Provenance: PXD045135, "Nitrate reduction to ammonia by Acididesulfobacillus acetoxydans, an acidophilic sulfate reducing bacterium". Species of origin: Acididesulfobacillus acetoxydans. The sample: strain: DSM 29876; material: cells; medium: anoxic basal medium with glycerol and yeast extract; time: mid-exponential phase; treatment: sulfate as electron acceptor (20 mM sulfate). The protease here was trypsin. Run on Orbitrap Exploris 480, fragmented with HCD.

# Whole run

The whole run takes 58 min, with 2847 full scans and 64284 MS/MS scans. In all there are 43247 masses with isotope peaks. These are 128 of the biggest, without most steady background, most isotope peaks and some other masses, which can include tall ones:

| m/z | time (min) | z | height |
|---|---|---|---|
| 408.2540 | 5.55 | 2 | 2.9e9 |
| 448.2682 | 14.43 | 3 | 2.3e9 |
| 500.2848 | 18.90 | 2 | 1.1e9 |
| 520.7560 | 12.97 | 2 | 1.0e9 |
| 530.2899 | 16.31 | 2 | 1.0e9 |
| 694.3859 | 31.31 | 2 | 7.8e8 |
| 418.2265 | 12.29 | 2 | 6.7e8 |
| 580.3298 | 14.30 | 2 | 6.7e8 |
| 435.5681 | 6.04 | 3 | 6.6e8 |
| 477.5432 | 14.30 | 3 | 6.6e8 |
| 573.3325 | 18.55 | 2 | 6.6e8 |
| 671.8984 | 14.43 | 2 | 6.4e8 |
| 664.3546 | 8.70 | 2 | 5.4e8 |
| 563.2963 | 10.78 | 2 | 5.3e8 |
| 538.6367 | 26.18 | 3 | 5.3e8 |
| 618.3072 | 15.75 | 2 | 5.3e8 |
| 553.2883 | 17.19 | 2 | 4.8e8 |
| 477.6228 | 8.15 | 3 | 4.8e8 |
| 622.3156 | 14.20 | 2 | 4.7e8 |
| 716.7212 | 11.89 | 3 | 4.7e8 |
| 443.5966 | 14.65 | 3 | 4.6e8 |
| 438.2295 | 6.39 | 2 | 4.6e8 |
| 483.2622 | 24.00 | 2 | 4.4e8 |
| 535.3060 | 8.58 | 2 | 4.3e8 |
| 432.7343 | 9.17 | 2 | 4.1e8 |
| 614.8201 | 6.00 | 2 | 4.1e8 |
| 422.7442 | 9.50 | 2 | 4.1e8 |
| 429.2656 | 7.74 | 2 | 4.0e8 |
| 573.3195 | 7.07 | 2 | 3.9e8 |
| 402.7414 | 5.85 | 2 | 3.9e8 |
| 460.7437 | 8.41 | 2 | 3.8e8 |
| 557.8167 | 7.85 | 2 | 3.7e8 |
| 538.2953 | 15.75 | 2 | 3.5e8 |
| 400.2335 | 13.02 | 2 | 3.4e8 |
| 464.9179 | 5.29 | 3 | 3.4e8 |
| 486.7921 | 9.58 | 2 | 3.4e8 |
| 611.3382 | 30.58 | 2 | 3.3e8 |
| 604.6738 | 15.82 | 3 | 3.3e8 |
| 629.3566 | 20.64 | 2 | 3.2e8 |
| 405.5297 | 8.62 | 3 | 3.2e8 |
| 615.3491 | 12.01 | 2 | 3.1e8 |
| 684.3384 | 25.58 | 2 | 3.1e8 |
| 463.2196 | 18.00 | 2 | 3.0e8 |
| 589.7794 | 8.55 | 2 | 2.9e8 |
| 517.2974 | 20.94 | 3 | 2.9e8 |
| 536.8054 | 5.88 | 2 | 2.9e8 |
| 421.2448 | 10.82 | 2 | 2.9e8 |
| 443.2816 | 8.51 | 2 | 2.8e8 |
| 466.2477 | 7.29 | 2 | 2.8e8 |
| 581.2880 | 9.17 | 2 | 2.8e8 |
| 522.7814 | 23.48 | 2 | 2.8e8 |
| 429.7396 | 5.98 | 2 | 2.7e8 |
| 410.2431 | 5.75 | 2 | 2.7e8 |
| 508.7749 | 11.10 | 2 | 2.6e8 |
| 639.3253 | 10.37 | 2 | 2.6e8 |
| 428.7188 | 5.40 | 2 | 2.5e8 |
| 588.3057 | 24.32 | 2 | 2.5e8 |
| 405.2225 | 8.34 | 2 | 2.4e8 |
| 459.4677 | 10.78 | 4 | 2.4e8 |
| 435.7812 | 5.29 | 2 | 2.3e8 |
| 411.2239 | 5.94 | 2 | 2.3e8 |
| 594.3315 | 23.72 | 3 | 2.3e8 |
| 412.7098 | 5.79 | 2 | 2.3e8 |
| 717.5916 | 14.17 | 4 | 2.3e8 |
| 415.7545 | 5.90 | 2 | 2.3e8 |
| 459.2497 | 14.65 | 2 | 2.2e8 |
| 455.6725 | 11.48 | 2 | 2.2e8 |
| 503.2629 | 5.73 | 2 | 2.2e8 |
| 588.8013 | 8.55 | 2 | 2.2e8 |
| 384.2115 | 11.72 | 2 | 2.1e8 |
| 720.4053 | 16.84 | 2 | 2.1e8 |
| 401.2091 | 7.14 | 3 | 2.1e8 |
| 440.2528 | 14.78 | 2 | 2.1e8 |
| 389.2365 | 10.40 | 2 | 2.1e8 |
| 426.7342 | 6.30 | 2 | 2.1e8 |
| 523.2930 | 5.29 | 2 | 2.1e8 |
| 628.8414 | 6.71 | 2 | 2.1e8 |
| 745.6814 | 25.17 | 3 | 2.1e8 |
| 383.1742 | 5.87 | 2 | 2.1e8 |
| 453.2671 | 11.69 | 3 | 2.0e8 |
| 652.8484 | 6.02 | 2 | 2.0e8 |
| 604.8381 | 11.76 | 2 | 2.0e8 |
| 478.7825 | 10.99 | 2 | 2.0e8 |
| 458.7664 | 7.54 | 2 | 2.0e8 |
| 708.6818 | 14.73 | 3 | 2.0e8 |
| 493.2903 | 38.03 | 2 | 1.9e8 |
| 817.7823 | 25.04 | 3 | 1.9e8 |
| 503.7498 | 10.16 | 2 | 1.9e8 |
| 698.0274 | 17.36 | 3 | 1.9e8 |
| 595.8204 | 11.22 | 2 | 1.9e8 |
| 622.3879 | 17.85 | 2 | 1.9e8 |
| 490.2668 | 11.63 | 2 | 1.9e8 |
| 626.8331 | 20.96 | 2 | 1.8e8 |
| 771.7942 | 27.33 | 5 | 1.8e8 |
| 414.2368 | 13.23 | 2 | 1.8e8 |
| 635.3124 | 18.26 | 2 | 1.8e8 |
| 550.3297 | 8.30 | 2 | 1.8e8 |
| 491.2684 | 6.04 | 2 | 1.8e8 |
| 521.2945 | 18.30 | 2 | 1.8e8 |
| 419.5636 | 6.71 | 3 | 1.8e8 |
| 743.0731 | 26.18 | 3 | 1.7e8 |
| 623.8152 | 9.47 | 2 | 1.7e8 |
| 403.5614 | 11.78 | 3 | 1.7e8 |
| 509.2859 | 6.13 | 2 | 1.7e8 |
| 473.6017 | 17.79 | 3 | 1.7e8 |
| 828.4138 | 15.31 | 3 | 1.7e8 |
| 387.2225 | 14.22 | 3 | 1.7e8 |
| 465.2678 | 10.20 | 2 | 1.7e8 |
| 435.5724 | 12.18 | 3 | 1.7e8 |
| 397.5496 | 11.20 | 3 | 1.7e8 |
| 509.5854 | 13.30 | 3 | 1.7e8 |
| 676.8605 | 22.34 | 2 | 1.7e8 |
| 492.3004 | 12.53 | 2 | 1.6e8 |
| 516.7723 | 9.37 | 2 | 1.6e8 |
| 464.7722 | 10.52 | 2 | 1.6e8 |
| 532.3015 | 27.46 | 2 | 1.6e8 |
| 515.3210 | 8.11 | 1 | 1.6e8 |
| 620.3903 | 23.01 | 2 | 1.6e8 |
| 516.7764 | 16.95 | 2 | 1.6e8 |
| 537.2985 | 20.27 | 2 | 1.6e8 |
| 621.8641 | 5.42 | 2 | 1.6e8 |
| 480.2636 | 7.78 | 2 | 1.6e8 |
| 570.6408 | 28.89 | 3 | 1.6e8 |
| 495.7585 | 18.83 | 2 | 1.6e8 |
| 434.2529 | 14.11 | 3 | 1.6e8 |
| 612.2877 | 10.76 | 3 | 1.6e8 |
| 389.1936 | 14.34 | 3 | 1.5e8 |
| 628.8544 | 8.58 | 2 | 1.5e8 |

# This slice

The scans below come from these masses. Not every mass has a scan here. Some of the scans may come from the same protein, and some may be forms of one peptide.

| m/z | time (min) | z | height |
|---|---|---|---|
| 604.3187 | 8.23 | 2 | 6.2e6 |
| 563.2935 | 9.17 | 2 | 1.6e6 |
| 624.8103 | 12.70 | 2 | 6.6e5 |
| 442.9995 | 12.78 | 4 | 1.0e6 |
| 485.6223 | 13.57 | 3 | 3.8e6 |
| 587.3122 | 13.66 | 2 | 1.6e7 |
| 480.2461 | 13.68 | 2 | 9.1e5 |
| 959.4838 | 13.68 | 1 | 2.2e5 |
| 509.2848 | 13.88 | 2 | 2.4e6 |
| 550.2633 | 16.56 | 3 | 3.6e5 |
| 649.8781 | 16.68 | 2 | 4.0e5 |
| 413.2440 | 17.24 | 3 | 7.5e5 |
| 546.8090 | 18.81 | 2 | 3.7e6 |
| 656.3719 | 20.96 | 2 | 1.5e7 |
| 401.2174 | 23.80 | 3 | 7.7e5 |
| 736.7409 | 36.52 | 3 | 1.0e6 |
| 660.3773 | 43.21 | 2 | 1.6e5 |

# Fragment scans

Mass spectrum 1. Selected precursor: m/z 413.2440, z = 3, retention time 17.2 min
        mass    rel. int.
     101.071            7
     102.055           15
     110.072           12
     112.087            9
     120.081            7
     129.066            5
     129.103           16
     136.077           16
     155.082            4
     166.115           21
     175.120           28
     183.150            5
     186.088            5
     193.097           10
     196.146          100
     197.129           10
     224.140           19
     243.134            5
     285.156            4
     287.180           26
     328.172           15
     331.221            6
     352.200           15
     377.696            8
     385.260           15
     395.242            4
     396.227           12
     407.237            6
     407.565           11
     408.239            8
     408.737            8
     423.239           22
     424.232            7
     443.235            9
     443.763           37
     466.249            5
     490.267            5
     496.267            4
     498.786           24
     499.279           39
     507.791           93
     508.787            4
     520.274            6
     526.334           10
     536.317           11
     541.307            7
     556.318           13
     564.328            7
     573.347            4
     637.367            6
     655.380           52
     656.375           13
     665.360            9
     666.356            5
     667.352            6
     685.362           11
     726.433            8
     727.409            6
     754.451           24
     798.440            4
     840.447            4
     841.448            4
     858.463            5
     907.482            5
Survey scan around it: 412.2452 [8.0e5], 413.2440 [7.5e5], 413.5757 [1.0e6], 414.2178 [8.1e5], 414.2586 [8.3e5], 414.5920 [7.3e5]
Proposed peptide: unassigned

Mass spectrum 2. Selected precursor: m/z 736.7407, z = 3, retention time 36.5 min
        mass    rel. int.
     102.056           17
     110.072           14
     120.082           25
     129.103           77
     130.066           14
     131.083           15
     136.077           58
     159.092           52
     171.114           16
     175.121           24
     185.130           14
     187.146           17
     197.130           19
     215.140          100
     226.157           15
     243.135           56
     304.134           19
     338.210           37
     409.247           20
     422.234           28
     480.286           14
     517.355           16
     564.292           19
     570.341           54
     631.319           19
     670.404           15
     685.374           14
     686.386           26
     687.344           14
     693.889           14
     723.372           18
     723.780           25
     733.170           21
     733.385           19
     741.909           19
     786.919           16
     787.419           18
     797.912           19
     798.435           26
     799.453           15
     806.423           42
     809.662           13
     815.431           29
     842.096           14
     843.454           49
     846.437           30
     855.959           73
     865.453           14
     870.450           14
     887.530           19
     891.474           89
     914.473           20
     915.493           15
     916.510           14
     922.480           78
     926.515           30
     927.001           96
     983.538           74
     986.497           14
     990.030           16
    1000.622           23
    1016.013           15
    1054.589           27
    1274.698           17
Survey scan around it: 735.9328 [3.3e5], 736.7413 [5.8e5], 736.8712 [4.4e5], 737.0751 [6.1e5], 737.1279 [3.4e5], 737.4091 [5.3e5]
Proposed peptide: EILAAVEEEGLKQLDNPAIR
Probability correct: 99%
From: 3-isopropylmalate dehydratase (DEACI_0558, A0A8S0XX40)
Annotation: 175.121 y1 | 570.341 y5 | 685.374 y6 | 798.435 y7 | 926.515 y8 | 1054.589 y9 | 741.909 y13 2+ | 806.423 y14 2+ | 855.959 y15 2+ | 891.474 y16 2+ | 927.001 y17 2+ | 983.538 y18 2+ | 243.135 b2 | 733.385 y13-NH3 2+ | 797.912 y14-NH3 2+ | 338.210 b3-H2O | 409.247 b4-H2O | 480.286 b5-H2O | 102.056 a1 | 215.140 a2 | 171.114 internal AV | 185.130 internal LA

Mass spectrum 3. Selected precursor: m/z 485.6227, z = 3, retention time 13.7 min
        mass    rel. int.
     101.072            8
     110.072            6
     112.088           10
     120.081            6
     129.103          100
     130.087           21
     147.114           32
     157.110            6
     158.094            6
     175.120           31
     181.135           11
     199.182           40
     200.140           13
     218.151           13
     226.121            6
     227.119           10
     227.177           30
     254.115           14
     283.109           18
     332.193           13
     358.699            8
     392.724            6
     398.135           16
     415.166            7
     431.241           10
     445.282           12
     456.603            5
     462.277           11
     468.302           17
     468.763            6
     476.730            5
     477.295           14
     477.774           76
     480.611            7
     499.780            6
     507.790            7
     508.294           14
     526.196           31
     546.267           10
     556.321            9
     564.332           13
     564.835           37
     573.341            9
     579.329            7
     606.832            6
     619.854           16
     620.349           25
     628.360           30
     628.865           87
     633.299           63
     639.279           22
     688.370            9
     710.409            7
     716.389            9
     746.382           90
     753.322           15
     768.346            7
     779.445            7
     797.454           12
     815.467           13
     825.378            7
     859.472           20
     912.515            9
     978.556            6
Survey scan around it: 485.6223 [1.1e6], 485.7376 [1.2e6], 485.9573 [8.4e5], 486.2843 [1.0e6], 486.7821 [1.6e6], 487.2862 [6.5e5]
Proposed peptide: AKQIQALELERR
Probability correct: 90%
From: 3-isopropylmalate dehydratase (DEACI_0558, A0A8S0XX40)
Annotation: 175.120 y1 | 507.790 y8 2+ | 564.332 y9 2+ | 628.360 y10 2+ | 200.140 b2 | 157.110 y1-H2O | 158.094 y1-NH3 | 556.321 y4-NH3 | 619.854 y10-NH3 2+ | 978.556 b9-NH3 | 101.072 Q immonium | 112.088 R-NH3 immonium

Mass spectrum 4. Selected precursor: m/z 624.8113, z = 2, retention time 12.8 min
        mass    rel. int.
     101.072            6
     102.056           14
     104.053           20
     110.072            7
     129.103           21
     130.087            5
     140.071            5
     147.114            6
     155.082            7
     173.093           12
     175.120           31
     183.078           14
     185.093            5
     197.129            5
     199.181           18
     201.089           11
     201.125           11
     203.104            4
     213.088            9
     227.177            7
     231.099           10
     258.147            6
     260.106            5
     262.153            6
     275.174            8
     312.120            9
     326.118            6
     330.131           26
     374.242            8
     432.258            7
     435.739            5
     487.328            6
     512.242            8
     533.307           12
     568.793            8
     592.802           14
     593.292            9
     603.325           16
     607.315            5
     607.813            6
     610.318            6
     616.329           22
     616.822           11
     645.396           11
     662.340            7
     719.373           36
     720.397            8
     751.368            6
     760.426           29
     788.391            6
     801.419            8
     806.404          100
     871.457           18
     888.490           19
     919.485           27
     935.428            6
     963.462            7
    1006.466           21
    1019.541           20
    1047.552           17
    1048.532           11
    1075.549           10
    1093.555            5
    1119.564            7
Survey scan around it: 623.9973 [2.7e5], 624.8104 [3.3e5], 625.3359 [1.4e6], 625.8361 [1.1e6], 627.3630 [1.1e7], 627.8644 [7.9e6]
Proposed peptide: EAEISGETGISR
Probability correct: 99%
From: 3-isopropylmalate dehydratase (DEACI_0558, A0A8S0XX40)
Annotation: 175.120 y1 | 262.153 y2 | 432.258 y4 | 533.307 y5 | 719.373 y7 | 806.404 y8 | 919.485 y9 | 1048.532 y10 | 1119.564 y11 | 201.089 b2 | 330.131 b3 | 788.391 y8-H2O | 183.078 b2-H2O | 312.120 b3-H2O | 512.242 b5-H2O | 102.056 a1 | 173.093 a2 | 201.125 internal IS | 203.104 internal ET-CO | 213.088 internal ET-H2O | 231.099 internal ET | 258.147 internal ISG

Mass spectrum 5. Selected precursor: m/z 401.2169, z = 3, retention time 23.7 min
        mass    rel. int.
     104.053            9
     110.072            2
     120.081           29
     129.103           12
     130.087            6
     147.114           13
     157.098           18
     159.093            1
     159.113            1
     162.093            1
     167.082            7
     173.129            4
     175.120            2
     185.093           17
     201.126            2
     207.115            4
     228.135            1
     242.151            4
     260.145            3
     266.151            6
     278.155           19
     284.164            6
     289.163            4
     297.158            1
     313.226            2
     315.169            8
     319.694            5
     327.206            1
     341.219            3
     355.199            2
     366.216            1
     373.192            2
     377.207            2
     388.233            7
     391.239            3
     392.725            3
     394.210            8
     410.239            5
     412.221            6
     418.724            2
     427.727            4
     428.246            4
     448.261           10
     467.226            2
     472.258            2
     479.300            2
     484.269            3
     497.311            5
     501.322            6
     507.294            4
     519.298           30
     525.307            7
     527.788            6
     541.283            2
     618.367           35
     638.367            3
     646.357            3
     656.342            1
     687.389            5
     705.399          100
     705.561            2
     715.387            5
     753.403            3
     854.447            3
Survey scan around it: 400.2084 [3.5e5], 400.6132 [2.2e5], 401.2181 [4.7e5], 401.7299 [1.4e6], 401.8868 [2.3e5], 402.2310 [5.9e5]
Proposed peptide: FSLTDHLVGGR
Probability correct: 99%
From: 3-isopropylmalate dehydratase (DEACI_0558, A0A8S0XX40)
Annotation: 175.120 y1 | 289.163 y3 | 388.233 y4 | 501.322 y5 | 638.367 y6 | 319.694 y6 2+ | 753.403 y7 | 377.207 y7 2+ | 854.447 y8 | 427.727 y8 2+ | 484.269 y9 2+ | 527.788 y10 2+ | 418.724 y8-H2O 2+ | 207.115 a2 | 110.072 H immonium | 120.081 F immonium

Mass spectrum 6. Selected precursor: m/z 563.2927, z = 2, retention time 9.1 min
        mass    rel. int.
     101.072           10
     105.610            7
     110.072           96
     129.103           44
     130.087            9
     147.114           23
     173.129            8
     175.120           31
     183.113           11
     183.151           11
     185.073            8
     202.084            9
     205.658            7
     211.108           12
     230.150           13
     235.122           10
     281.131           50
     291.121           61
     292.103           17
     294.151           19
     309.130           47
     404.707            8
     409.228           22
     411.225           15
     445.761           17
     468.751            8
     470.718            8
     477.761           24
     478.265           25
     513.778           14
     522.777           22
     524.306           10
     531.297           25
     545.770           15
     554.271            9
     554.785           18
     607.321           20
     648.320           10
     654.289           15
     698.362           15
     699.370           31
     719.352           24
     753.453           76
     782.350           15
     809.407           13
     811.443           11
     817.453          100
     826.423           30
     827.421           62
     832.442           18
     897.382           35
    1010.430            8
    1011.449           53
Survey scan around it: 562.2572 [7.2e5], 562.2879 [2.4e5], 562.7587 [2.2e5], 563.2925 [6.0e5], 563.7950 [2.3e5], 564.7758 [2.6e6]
Proposed peptide: GNHPIEALM(+15.99)K
Probability correct: 99%
From: Spore_ytfJ: sporulation protein YtfJ (DEACI_2572, A0A8S0X5Z0)
Annotation: 147.114 y1 | 294.151 y2 | 478.265 y4 | 607.321 y5 | 817.453 y7 | 409.228 y7 2+ | 477.761 y8 2+ | 309.130 b3 | 648.320 b6 | 719.352 b7 | 832.442 b8 | 129.103 y1-H2O | 130.087 y1-NH3 | 230.150 y2-CH4SO | 753.453 y7-CH4SO | 445.761 y8-CH4SO 2+ | 468.751 y8-H2O 2+ | 291.121 b3-H2O | 292.103 b3-NH3 | 281.131 a3 | 531.297 parent-CH4SO 2+ | 554.785 parent-NH3 2+ | 235.122 internal HP | 411.225 internal PIEA | 110.072 H immonium

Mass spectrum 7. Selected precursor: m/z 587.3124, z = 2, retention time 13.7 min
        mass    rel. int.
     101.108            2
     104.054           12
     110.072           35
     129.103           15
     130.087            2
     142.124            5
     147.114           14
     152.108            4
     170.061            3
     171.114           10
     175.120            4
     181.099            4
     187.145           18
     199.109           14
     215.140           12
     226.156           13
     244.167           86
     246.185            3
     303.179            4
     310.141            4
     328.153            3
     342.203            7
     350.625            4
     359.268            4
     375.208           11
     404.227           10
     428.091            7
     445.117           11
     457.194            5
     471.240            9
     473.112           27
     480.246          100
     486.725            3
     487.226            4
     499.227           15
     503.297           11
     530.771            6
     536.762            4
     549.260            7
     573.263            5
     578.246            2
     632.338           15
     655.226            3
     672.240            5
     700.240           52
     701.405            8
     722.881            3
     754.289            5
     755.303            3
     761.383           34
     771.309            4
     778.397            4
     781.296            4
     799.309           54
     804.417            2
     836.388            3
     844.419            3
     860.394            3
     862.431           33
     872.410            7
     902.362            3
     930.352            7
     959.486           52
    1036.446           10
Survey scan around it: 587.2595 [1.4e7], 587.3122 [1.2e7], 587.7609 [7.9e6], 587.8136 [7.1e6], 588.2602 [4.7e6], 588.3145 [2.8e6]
Proposed peptide: LTPTEEVTGAR
Probability correct: 99%
From: 3-isopropylmalate dehydratase (DEACI_0558, A0A8S0XX40)
Annotation: 175.120 y1 | 303.179 y3 | 404.227 y4 | 503.297 y5 | 632.338 y6 | 761.383 y7 | 862.431 y8 | 959.486 y9 | 480.246 y9 2+ | 530.771 y10 2+ | 215.140 b2 | 844.419 y8-H2O | 471.240 y9-H2O 2+ | 187.145 a2 | 310.141 internal PTE-H2O | 328.153 internal PTE | 457.194 internal PTEE

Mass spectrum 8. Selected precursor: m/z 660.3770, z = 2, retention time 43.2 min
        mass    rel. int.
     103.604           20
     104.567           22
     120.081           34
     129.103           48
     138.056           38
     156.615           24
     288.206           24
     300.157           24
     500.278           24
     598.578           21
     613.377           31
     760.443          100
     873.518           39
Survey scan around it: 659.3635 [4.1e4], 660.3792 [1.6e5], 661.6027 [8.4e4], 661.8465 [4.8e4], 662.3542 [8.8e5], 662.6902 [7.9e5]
Proposed peptide: LADFIFIPDIR
Probability correct: 99%
From: 3-isopropylmalate dehydratase (DEACI_0558, A0A8S0XX40)
Annotation: 288.206 y2 | 500.278 y4 | 613.377 y5 | 760.443 y6 | 873.518 y7 | 300.157 b3 | 120.081 F immonium

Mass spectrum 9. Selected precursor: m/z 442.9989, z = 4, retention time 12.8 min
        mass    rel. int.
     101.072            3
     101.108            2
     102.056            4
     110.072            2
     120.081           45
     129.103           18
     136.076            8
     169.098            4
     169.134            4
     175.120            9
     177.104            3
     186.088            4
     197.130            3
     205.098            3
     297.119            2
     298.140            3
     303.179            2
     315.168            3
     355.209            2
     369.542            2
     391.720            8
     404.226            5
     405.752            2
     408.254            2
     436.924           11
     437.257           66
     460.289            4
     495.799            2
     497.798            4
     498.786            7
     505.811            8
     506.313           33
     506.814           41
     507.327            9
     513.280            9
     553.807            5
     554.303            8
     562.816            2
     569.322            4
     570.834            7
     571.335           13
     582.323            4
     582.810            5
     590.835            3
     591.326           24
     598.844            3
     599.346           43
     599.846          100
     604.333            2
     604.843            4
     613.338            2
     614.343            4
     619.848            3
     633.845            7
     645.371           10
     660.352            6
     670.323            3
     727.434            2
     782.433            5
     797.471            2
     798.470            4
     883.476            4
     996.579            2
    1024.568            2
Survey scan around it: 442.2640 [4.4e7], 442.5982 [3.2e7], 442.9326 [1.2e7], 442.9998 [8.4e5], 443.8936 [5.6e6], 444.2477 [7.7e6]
Relative to scan 7, the neutral mass is about 595.36 Da heavier. Recurring here: scan 7's y1, y3 and y4.
Proposed peptide: RVPSRLTPTEEVTGAR
Probability correct: 90%
From: 3-isopropylmalate dehydratase (DEACI_0558, A0A8S0XX40)
Annotation: 175.120 y1 | 303.179 y3 | 404.226 y4 | 405.752 b7 2+ | 569.322 b10 2+ | 633.845 b11 2+ | 495.799 b9-H2O 2+ | 102.056 E immonium
Likely interfering peptide: FGQLTHGQATIR (3+, m/z 443.58): 205.098 b2 | 460.289 y4 | 645.371 y6 | 782.433 y7 | 883.476 y8

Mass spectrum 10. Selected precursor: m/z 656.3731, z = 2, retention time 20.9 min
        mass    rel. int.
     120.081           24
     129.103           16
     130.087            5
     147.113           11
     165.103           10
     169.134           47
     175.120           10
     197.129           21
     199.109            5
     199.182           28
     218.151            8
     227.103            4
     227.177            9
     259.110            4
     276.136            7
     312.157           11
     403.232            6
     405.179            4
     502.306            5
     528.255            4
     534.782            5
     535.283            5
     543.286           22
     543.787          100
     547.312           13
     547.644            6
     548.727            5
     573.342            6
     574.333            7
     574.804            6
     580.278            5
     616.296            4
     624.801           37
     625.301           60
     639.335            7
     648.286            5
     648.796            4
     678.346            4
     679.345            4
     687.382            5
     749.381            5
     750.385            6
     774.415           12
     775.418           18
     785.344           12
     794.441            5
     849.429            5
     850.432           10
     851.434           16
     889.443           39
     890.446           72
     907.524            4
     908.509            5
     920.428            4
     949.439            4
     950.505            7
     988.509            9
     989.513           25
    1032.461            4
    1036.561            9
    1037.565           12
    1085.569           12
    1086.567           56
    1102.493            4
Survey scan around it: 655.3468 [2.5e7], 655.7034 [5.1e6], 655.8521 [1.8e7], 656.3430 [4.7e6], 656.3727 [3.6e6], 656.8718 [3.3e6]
Proposed peptide: LLPVDSNAVVER
Probability correct: 99%
From: Spore_ytfJ: sporulation protein YtfJ (DEACI_2572, A0A8S0X5Z0)
Annotation: 175.120 y1 | 403.232 y3 | 502.306 y4 | 573.342 y5 | 687.382 y6 | 774.415 y7 | 889.443 y8 | 988.509 y9 | 1085.569 y10 | 543.286 y10 2+ | 227.177 b2 | 199.182 a2

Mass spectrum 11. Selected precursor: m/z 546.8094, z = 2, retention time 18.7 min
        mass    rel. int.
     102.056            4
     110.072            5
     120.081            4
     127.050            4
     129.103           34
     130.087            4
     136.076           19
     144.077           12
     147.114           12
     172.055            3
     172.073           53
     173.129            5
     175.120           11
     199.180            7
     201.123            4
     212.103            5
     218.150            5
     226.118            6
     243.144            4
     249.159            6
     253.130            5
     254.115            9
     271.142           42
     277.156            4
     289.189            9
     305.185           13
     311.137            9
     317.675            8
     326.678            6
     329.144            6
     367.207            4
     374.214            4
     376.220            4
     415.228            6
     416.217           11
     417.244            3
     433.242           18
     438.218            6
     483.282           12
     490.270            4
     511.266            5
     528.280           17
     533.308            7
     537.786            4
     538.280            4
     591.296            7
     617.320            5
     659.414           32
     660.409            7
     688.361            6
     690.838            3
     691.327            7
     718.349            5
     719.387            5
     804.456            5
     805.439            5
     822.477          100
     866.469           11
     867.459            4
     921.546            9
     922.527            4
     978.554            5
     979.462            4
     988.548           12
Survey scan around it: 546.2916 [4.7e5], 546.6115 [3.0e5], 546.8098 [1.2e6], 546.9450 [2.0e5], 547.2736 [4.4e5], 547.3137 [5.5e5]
Proposed peptide: NGVYLIQGTK
Probability correct: 99%
From: 3-isopropylmalate dehydratase (DEACI_0558, A0A8S0XX40)
Annotation: 147.114 y1 | 305.185 y3 | 433.242 y4 | 659.414 y6 | 822.477 y7 | 921.546 y8 | 172.073 b2 | 271.142 b3 | 129.103 y1-H2O | 130.087 y1-NH3 | 415.228 y4-H2O | 416.217 y4-NH3 | 253.130 b3-H2O | 254.115 b3-NH3 | 144.077 a2 | 243.144 a3 | 249.159 internal YL-CO | 277.156 internal YL | 136.076 Y immonium

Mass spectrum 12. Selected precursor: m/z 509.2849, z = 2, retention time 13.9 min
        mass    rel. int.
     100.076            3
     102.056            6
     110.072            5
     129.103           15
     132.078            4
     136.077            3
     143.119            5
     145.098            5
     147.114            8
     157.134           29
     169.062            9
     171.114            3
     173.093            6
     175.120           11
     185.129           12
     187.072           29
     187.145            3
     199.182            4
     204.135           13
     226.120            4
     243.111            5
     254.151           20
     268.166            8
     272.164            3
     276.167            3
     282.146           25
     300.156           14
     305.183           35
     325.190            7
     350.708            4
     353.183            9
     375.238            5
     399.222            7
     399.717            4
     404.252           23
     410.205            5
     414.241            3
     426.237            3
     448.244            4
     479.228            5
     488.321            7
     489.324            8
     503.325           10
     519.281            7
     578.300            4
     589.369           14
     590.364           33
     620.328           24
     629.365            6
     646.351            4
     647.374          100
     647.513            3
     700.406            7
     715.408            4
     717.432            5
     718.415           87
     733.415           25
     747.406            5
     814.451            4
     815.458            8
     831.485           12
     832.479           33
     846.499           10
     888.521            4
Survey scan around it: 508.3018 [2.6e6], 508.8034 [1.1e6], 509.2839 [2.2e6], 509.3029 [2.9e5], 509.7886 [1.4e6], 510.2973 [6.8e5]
Proposed peptide: EGLAGSVVTGK
Probability correct: 99%
From: 3-isopropylmalate dehydratase (DEACI_0558, A0A8S0XX40)
Annotation: 147.114 y1 | 204.135 y2 | 305.183 y3 | 404.252 y4 | 503.325 y5 | 647.374 y7 | 718.415 y8 | 888.521 y10 | 187.072 b2 | 300.156 b3 | 129.103 y1-H2O | 629.365 y7-H2O | 700.406 y8-H2O | 350.708 y8-H2O 2+ | 169.062 b2-H2O | 282.146 b3-H2O | 353.183 b4-H2O | 410.205 b5-H2O | 102.056 a1 | 272.164 a3 | 143.119 internal GL-CO | 171.114 internal GL
Likely interfering peptide: ALNQTLVTR (2+, m/z 508.30): 175.120 y1 | 185.129 b2 | 276.167 y2 | 375.238 y3 | 488.321 y4 | 589.369 y5 | 717.432 y6

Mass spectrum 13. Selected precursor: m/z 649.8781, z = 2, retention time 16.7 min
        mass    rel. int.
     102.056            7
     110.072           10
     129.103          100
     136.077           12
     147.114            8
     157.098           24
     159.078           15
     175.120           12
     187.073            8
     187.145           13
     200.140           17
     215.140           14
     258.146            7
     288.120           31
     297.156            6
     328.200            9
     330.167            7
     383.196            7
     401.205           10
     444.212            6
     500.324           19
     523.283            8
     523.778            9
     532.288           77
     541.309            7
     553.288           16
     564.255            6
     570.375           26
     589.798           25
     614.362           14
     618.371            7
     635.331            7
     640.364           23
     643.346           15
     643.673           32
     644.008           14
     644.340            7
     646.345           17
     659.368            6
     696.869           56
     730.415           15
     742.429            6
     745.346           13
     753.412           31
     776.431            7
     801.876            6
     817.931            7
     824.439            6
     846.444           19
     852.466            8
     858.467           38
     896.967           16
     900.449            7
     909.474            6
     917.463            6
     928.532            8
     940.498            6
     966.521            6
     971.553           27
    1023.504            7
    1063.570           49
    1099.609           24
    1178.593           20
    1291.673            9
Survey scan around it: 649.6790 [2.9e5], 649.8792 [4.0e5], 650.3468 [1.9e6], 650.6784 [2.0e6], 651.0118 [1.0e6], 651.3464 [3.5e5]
Proposed peptide: AKQIQALELER
Probability correct: 99%
From: 3-isopropylmalate dehydratase (DEACI_0558, A0A8S0XX40)
Annotation: 175.120 y1 | 659.368 y5 | 730.415 y6 | 858.467 y7 | 971.553 y8 | 1099.609 y9 | 614.362 y10 2+ | 200.140 b2 | 328.200 b3 | 541.309 y9-H2O 2+ | 102.056 E immonium
Likely interfering peptide: GVTGEITIDPNTHNPQKK (3+, m/z 650.34): 147.114 y1 | 157.098 b2 | 258.146 b3 | 444.212 b5 | 500.324 y4 | 852.466 y7 | 1063.570 y9 | 1178.593 y10 | 1291.673 y11

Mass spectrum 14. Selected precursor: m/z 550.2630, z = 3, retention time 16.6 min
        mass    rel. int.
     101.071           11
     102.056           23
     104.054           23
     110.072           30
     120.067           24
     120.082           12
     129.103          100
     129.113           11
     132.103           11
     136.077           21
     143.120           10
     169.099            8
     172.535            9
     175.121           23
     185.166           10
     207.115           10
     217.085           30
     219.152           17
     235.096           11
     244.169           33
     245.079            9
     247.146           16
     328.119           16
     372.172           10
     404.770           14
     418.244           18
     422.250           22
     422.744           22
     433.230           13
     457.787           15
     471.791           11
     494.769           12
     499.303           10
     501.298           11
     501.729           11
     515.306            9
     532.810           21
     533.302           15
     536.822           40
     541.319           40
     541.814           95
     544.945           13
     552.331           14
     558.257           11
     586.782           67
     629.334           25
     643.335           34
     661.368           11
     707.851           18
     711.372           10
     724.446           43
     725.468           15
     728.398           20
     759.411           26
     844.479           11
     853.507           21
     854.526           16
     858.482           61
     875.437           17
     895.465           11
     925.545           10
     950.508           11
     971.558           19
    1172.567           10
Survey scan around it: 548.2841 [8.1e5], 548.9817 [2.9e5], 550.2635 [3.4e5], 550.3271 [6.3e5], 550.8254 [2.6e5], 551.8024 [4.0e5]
Proposed peptide: KKRDDEDDLGIEDT
Probability correct: 90%
From: Spore_ytfJ: sporulation protein YtfJ (DEACI_2572, A0A8S0X5Z0)
Annotation: 120.067 y1 | 235.096 y2 | 129.103 b2 2+ | 501.729 b8 2+ | 1172.567 b10 | 586.782 b10 2+ | 643.335 b11 2+ | 707.851 b12 2+ | 102.056 y1-H2O | 217.085 y2-H2O | 129.113 R immonium

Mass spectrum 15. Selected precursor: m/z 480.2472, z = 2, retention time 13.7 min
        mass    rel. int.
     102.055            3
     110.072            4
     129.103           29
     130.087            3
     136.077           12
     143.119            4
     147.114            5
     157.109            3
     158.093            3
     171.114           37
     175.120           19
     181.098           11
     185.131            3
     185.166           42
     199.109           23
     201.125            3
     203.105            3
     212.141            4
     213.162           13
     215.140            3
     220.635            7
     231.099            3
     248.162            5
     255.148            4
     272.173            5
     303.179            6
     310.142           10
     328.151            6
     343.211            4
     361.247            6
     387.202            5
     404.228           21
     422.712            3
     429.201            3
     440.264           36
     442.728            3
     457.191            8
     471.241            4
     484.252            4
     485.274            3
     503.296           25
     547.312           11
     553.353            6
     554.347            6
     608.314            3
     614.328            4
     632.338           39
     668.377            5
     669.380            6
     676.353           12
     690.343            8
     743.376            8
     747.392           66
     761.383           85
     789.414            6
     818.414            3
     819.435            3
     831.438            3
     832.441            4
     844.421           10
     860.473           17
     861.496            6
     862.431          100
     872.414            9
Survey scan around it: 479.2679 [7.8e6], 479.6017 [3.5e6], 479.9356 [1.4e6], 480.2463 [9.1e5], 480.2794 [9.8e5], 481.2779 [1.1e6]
Against scan 7, the neutral mass is about 214.13 Da lighter. The two peak together, so the shorter may have broken off the longer in the ion source. Recurring here: that scan's y1, y3, y4, y5, y6, y7 and y8.
Proposed peptide: PTEEVTGAR
Probability correct: 99%
From: 3-isopropylmalate dehydratase (DEACI_0558, A0A8S0XX40)
Annotation: 175.120 y1 | 303.179 y3 | 404.228 y4 | 503.296 y5 | 632.338 y6 | 761.383 y7 | 862.431 y8 | 199.109 b2 | 328.151 b3 | 457.191 b4 | 157.109 y1-H2O | 158.093 y1-NH3 | 387.202 y4-NH3 | 614.328 y6-H2O | 743.376 y7-H2O | 844.421 y8-H2O | 422.712 y8-H2O 2+ | 181.098 b2-H2O | 310.142 b3-H2O | 171.114 a2 | 429.201 a4 | 471.241 parent-H2O 2+ | 201.125 internal VT | 203.105 internal TE-CO | 231.099 internal TE | 102.055 E immonium

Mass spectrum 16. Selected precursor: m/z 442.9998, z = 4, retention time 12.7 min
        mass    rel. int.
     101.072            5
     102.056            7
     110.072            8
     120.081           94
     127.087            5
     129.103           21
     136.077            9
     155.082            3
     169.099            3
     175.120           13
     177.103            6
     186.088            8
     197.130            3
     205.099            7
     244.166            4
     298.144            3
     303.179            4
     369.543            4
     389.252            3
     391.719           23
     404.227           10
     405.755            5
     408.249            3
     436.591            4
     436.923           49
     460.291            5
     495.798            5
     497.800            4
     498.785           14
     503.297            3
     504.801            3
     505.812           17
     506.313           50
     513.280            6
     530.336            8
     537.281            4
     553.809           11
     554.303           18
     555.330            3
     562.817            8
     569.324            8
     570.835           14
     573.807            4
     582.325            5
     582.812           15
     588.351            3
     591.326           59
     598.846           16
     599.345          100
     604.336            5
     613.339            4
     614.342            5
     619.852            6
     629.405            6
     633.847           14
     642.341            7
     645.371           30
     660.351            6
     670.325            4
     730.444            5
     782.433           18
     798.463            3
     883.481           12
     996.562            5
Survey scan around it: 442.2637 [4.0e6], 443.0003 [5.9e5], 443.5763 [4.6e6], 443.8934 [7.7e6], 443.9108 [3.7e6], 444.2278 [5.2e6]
Same precursor as scan 9 and at about the same time. Shared peaks include scan 9's b7 2+, b10 2+, b11 2+, y1, y3 and y4.
Proposed peptide: RVPSRLTPTEEVTGAR
Probability correct: 90%
From: 3-isopropylmalate dehydratase (DEACI_0558, A0A8S0XX40)
Annotation: 175.120 y1 | 303.179 y3 | 404.227 y4 | 503.297 y5 | 405.755 b7 2+ | 504.801 b9 2+ | 569.324 b10 2+ | 633.847 b11 2+ | 120.081 b2-NH3 2+ | 495.798 b9-H2O 2+ | 102.056 E immonium
Likely interfering peptide: FGQLTHGQATIR (3+, m/z 443.58): 205.099 b2 | 389.252 y3 | 460.291 y4 | 588.351 y5 | 645.371 y6 | 782.433 y7 | 883.481 y8 | 996.562 y9

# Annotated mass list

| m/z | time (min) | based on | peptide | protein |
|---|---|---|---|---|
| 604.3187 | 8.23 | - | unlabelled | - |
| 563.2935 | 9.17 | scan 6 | GNHPIEALM(+15.99)K | Spore_ytfJ: sporulation protein YtfJ (A0A8S0X5Z0) |
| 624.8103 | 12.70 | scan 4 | EAEISGETGISR | 3-isopropylmalate dehydratase (A0A8S0XX40) |
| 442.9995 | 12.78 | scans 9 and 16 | RVPSRLTPTEEVTGAR | 3-isopropylmalate dehydratase (A0A8S0XX40) |
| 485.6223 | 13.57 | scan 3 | AKQIQALELERR | 3-isopropylmalate dehydratase (A0A8S0XX40) |
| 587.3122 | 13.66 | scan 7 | LTPTEEVTGAR | 3-isopropylmalate dehydratase (A0A8S0XX40) |
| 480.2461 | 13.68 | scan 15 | PTEEVTGAR | 3-isopropylmalate dehydratase (A0A8S0XX40) |
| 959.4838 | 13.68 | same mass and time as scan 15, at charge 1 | PTEEVTGAR | 3-isopropylmalate dehydratase (A0A8S0XX40) |
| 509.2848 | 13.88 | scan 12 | EGLAGSVVTGK | 3-isopropylmalate dehydratase (A0A8S0XX40) |
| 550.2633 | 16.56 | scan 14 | KKRDDEDDLGIEDT | Spore_ytfJ: sporulation protein YtfJ (A0A8S0X5Z0) |
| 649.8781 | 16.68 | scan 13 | AKQIQALELER | 3-isopropylmalate dehydratase (A0A8S0XX40) |
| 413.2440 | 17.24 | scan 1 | unlabelled | - |
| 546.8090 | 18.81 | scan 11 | NGVYLIQGTK | 3-isopropylmalate dehydratase (A0A8S0XX40) |
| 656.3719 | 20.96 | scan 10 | LLPVDSNAVVER | Spore_ytfJ: sporulation protein YtfJ (A0A8S0X5Z0) |
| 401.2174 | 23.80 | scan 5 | FSLTDHLVGGR | 3-isopropylmalate dehydratase (A0A8S0XX40) |
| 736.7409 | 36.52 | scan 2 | EILAAVEEEGLKQLDNPAIR | 3-isopropylmalate dehydratase (A0A8S0XX40) |
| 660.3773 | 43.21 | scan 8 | LADFIFIPDIR | 3-isopropylmalate dehydratase (A0A8S0XX40) |

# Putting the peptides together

- Scans 2, 3, 4, 5, 7, 8, 9, 11, 12, 13, 15 and 16: 11 peptides of 3-isopropylmalate dehydratase (DEACI_0558, A0A8S0XX40). These scans cover residues 10-19, 356-386, 626-637, 643-658, 680-690, 740-751 and 850-860 of its 910 residues.
- Scans 6, 10 and 14: 3 peptides of Spore_ytfJ: sporulation protein YtfJ (DEACI_2572, A0A8S0X5Z0). These scans cover residues 2-11, 104-115 and 133-146 of its 146 residues.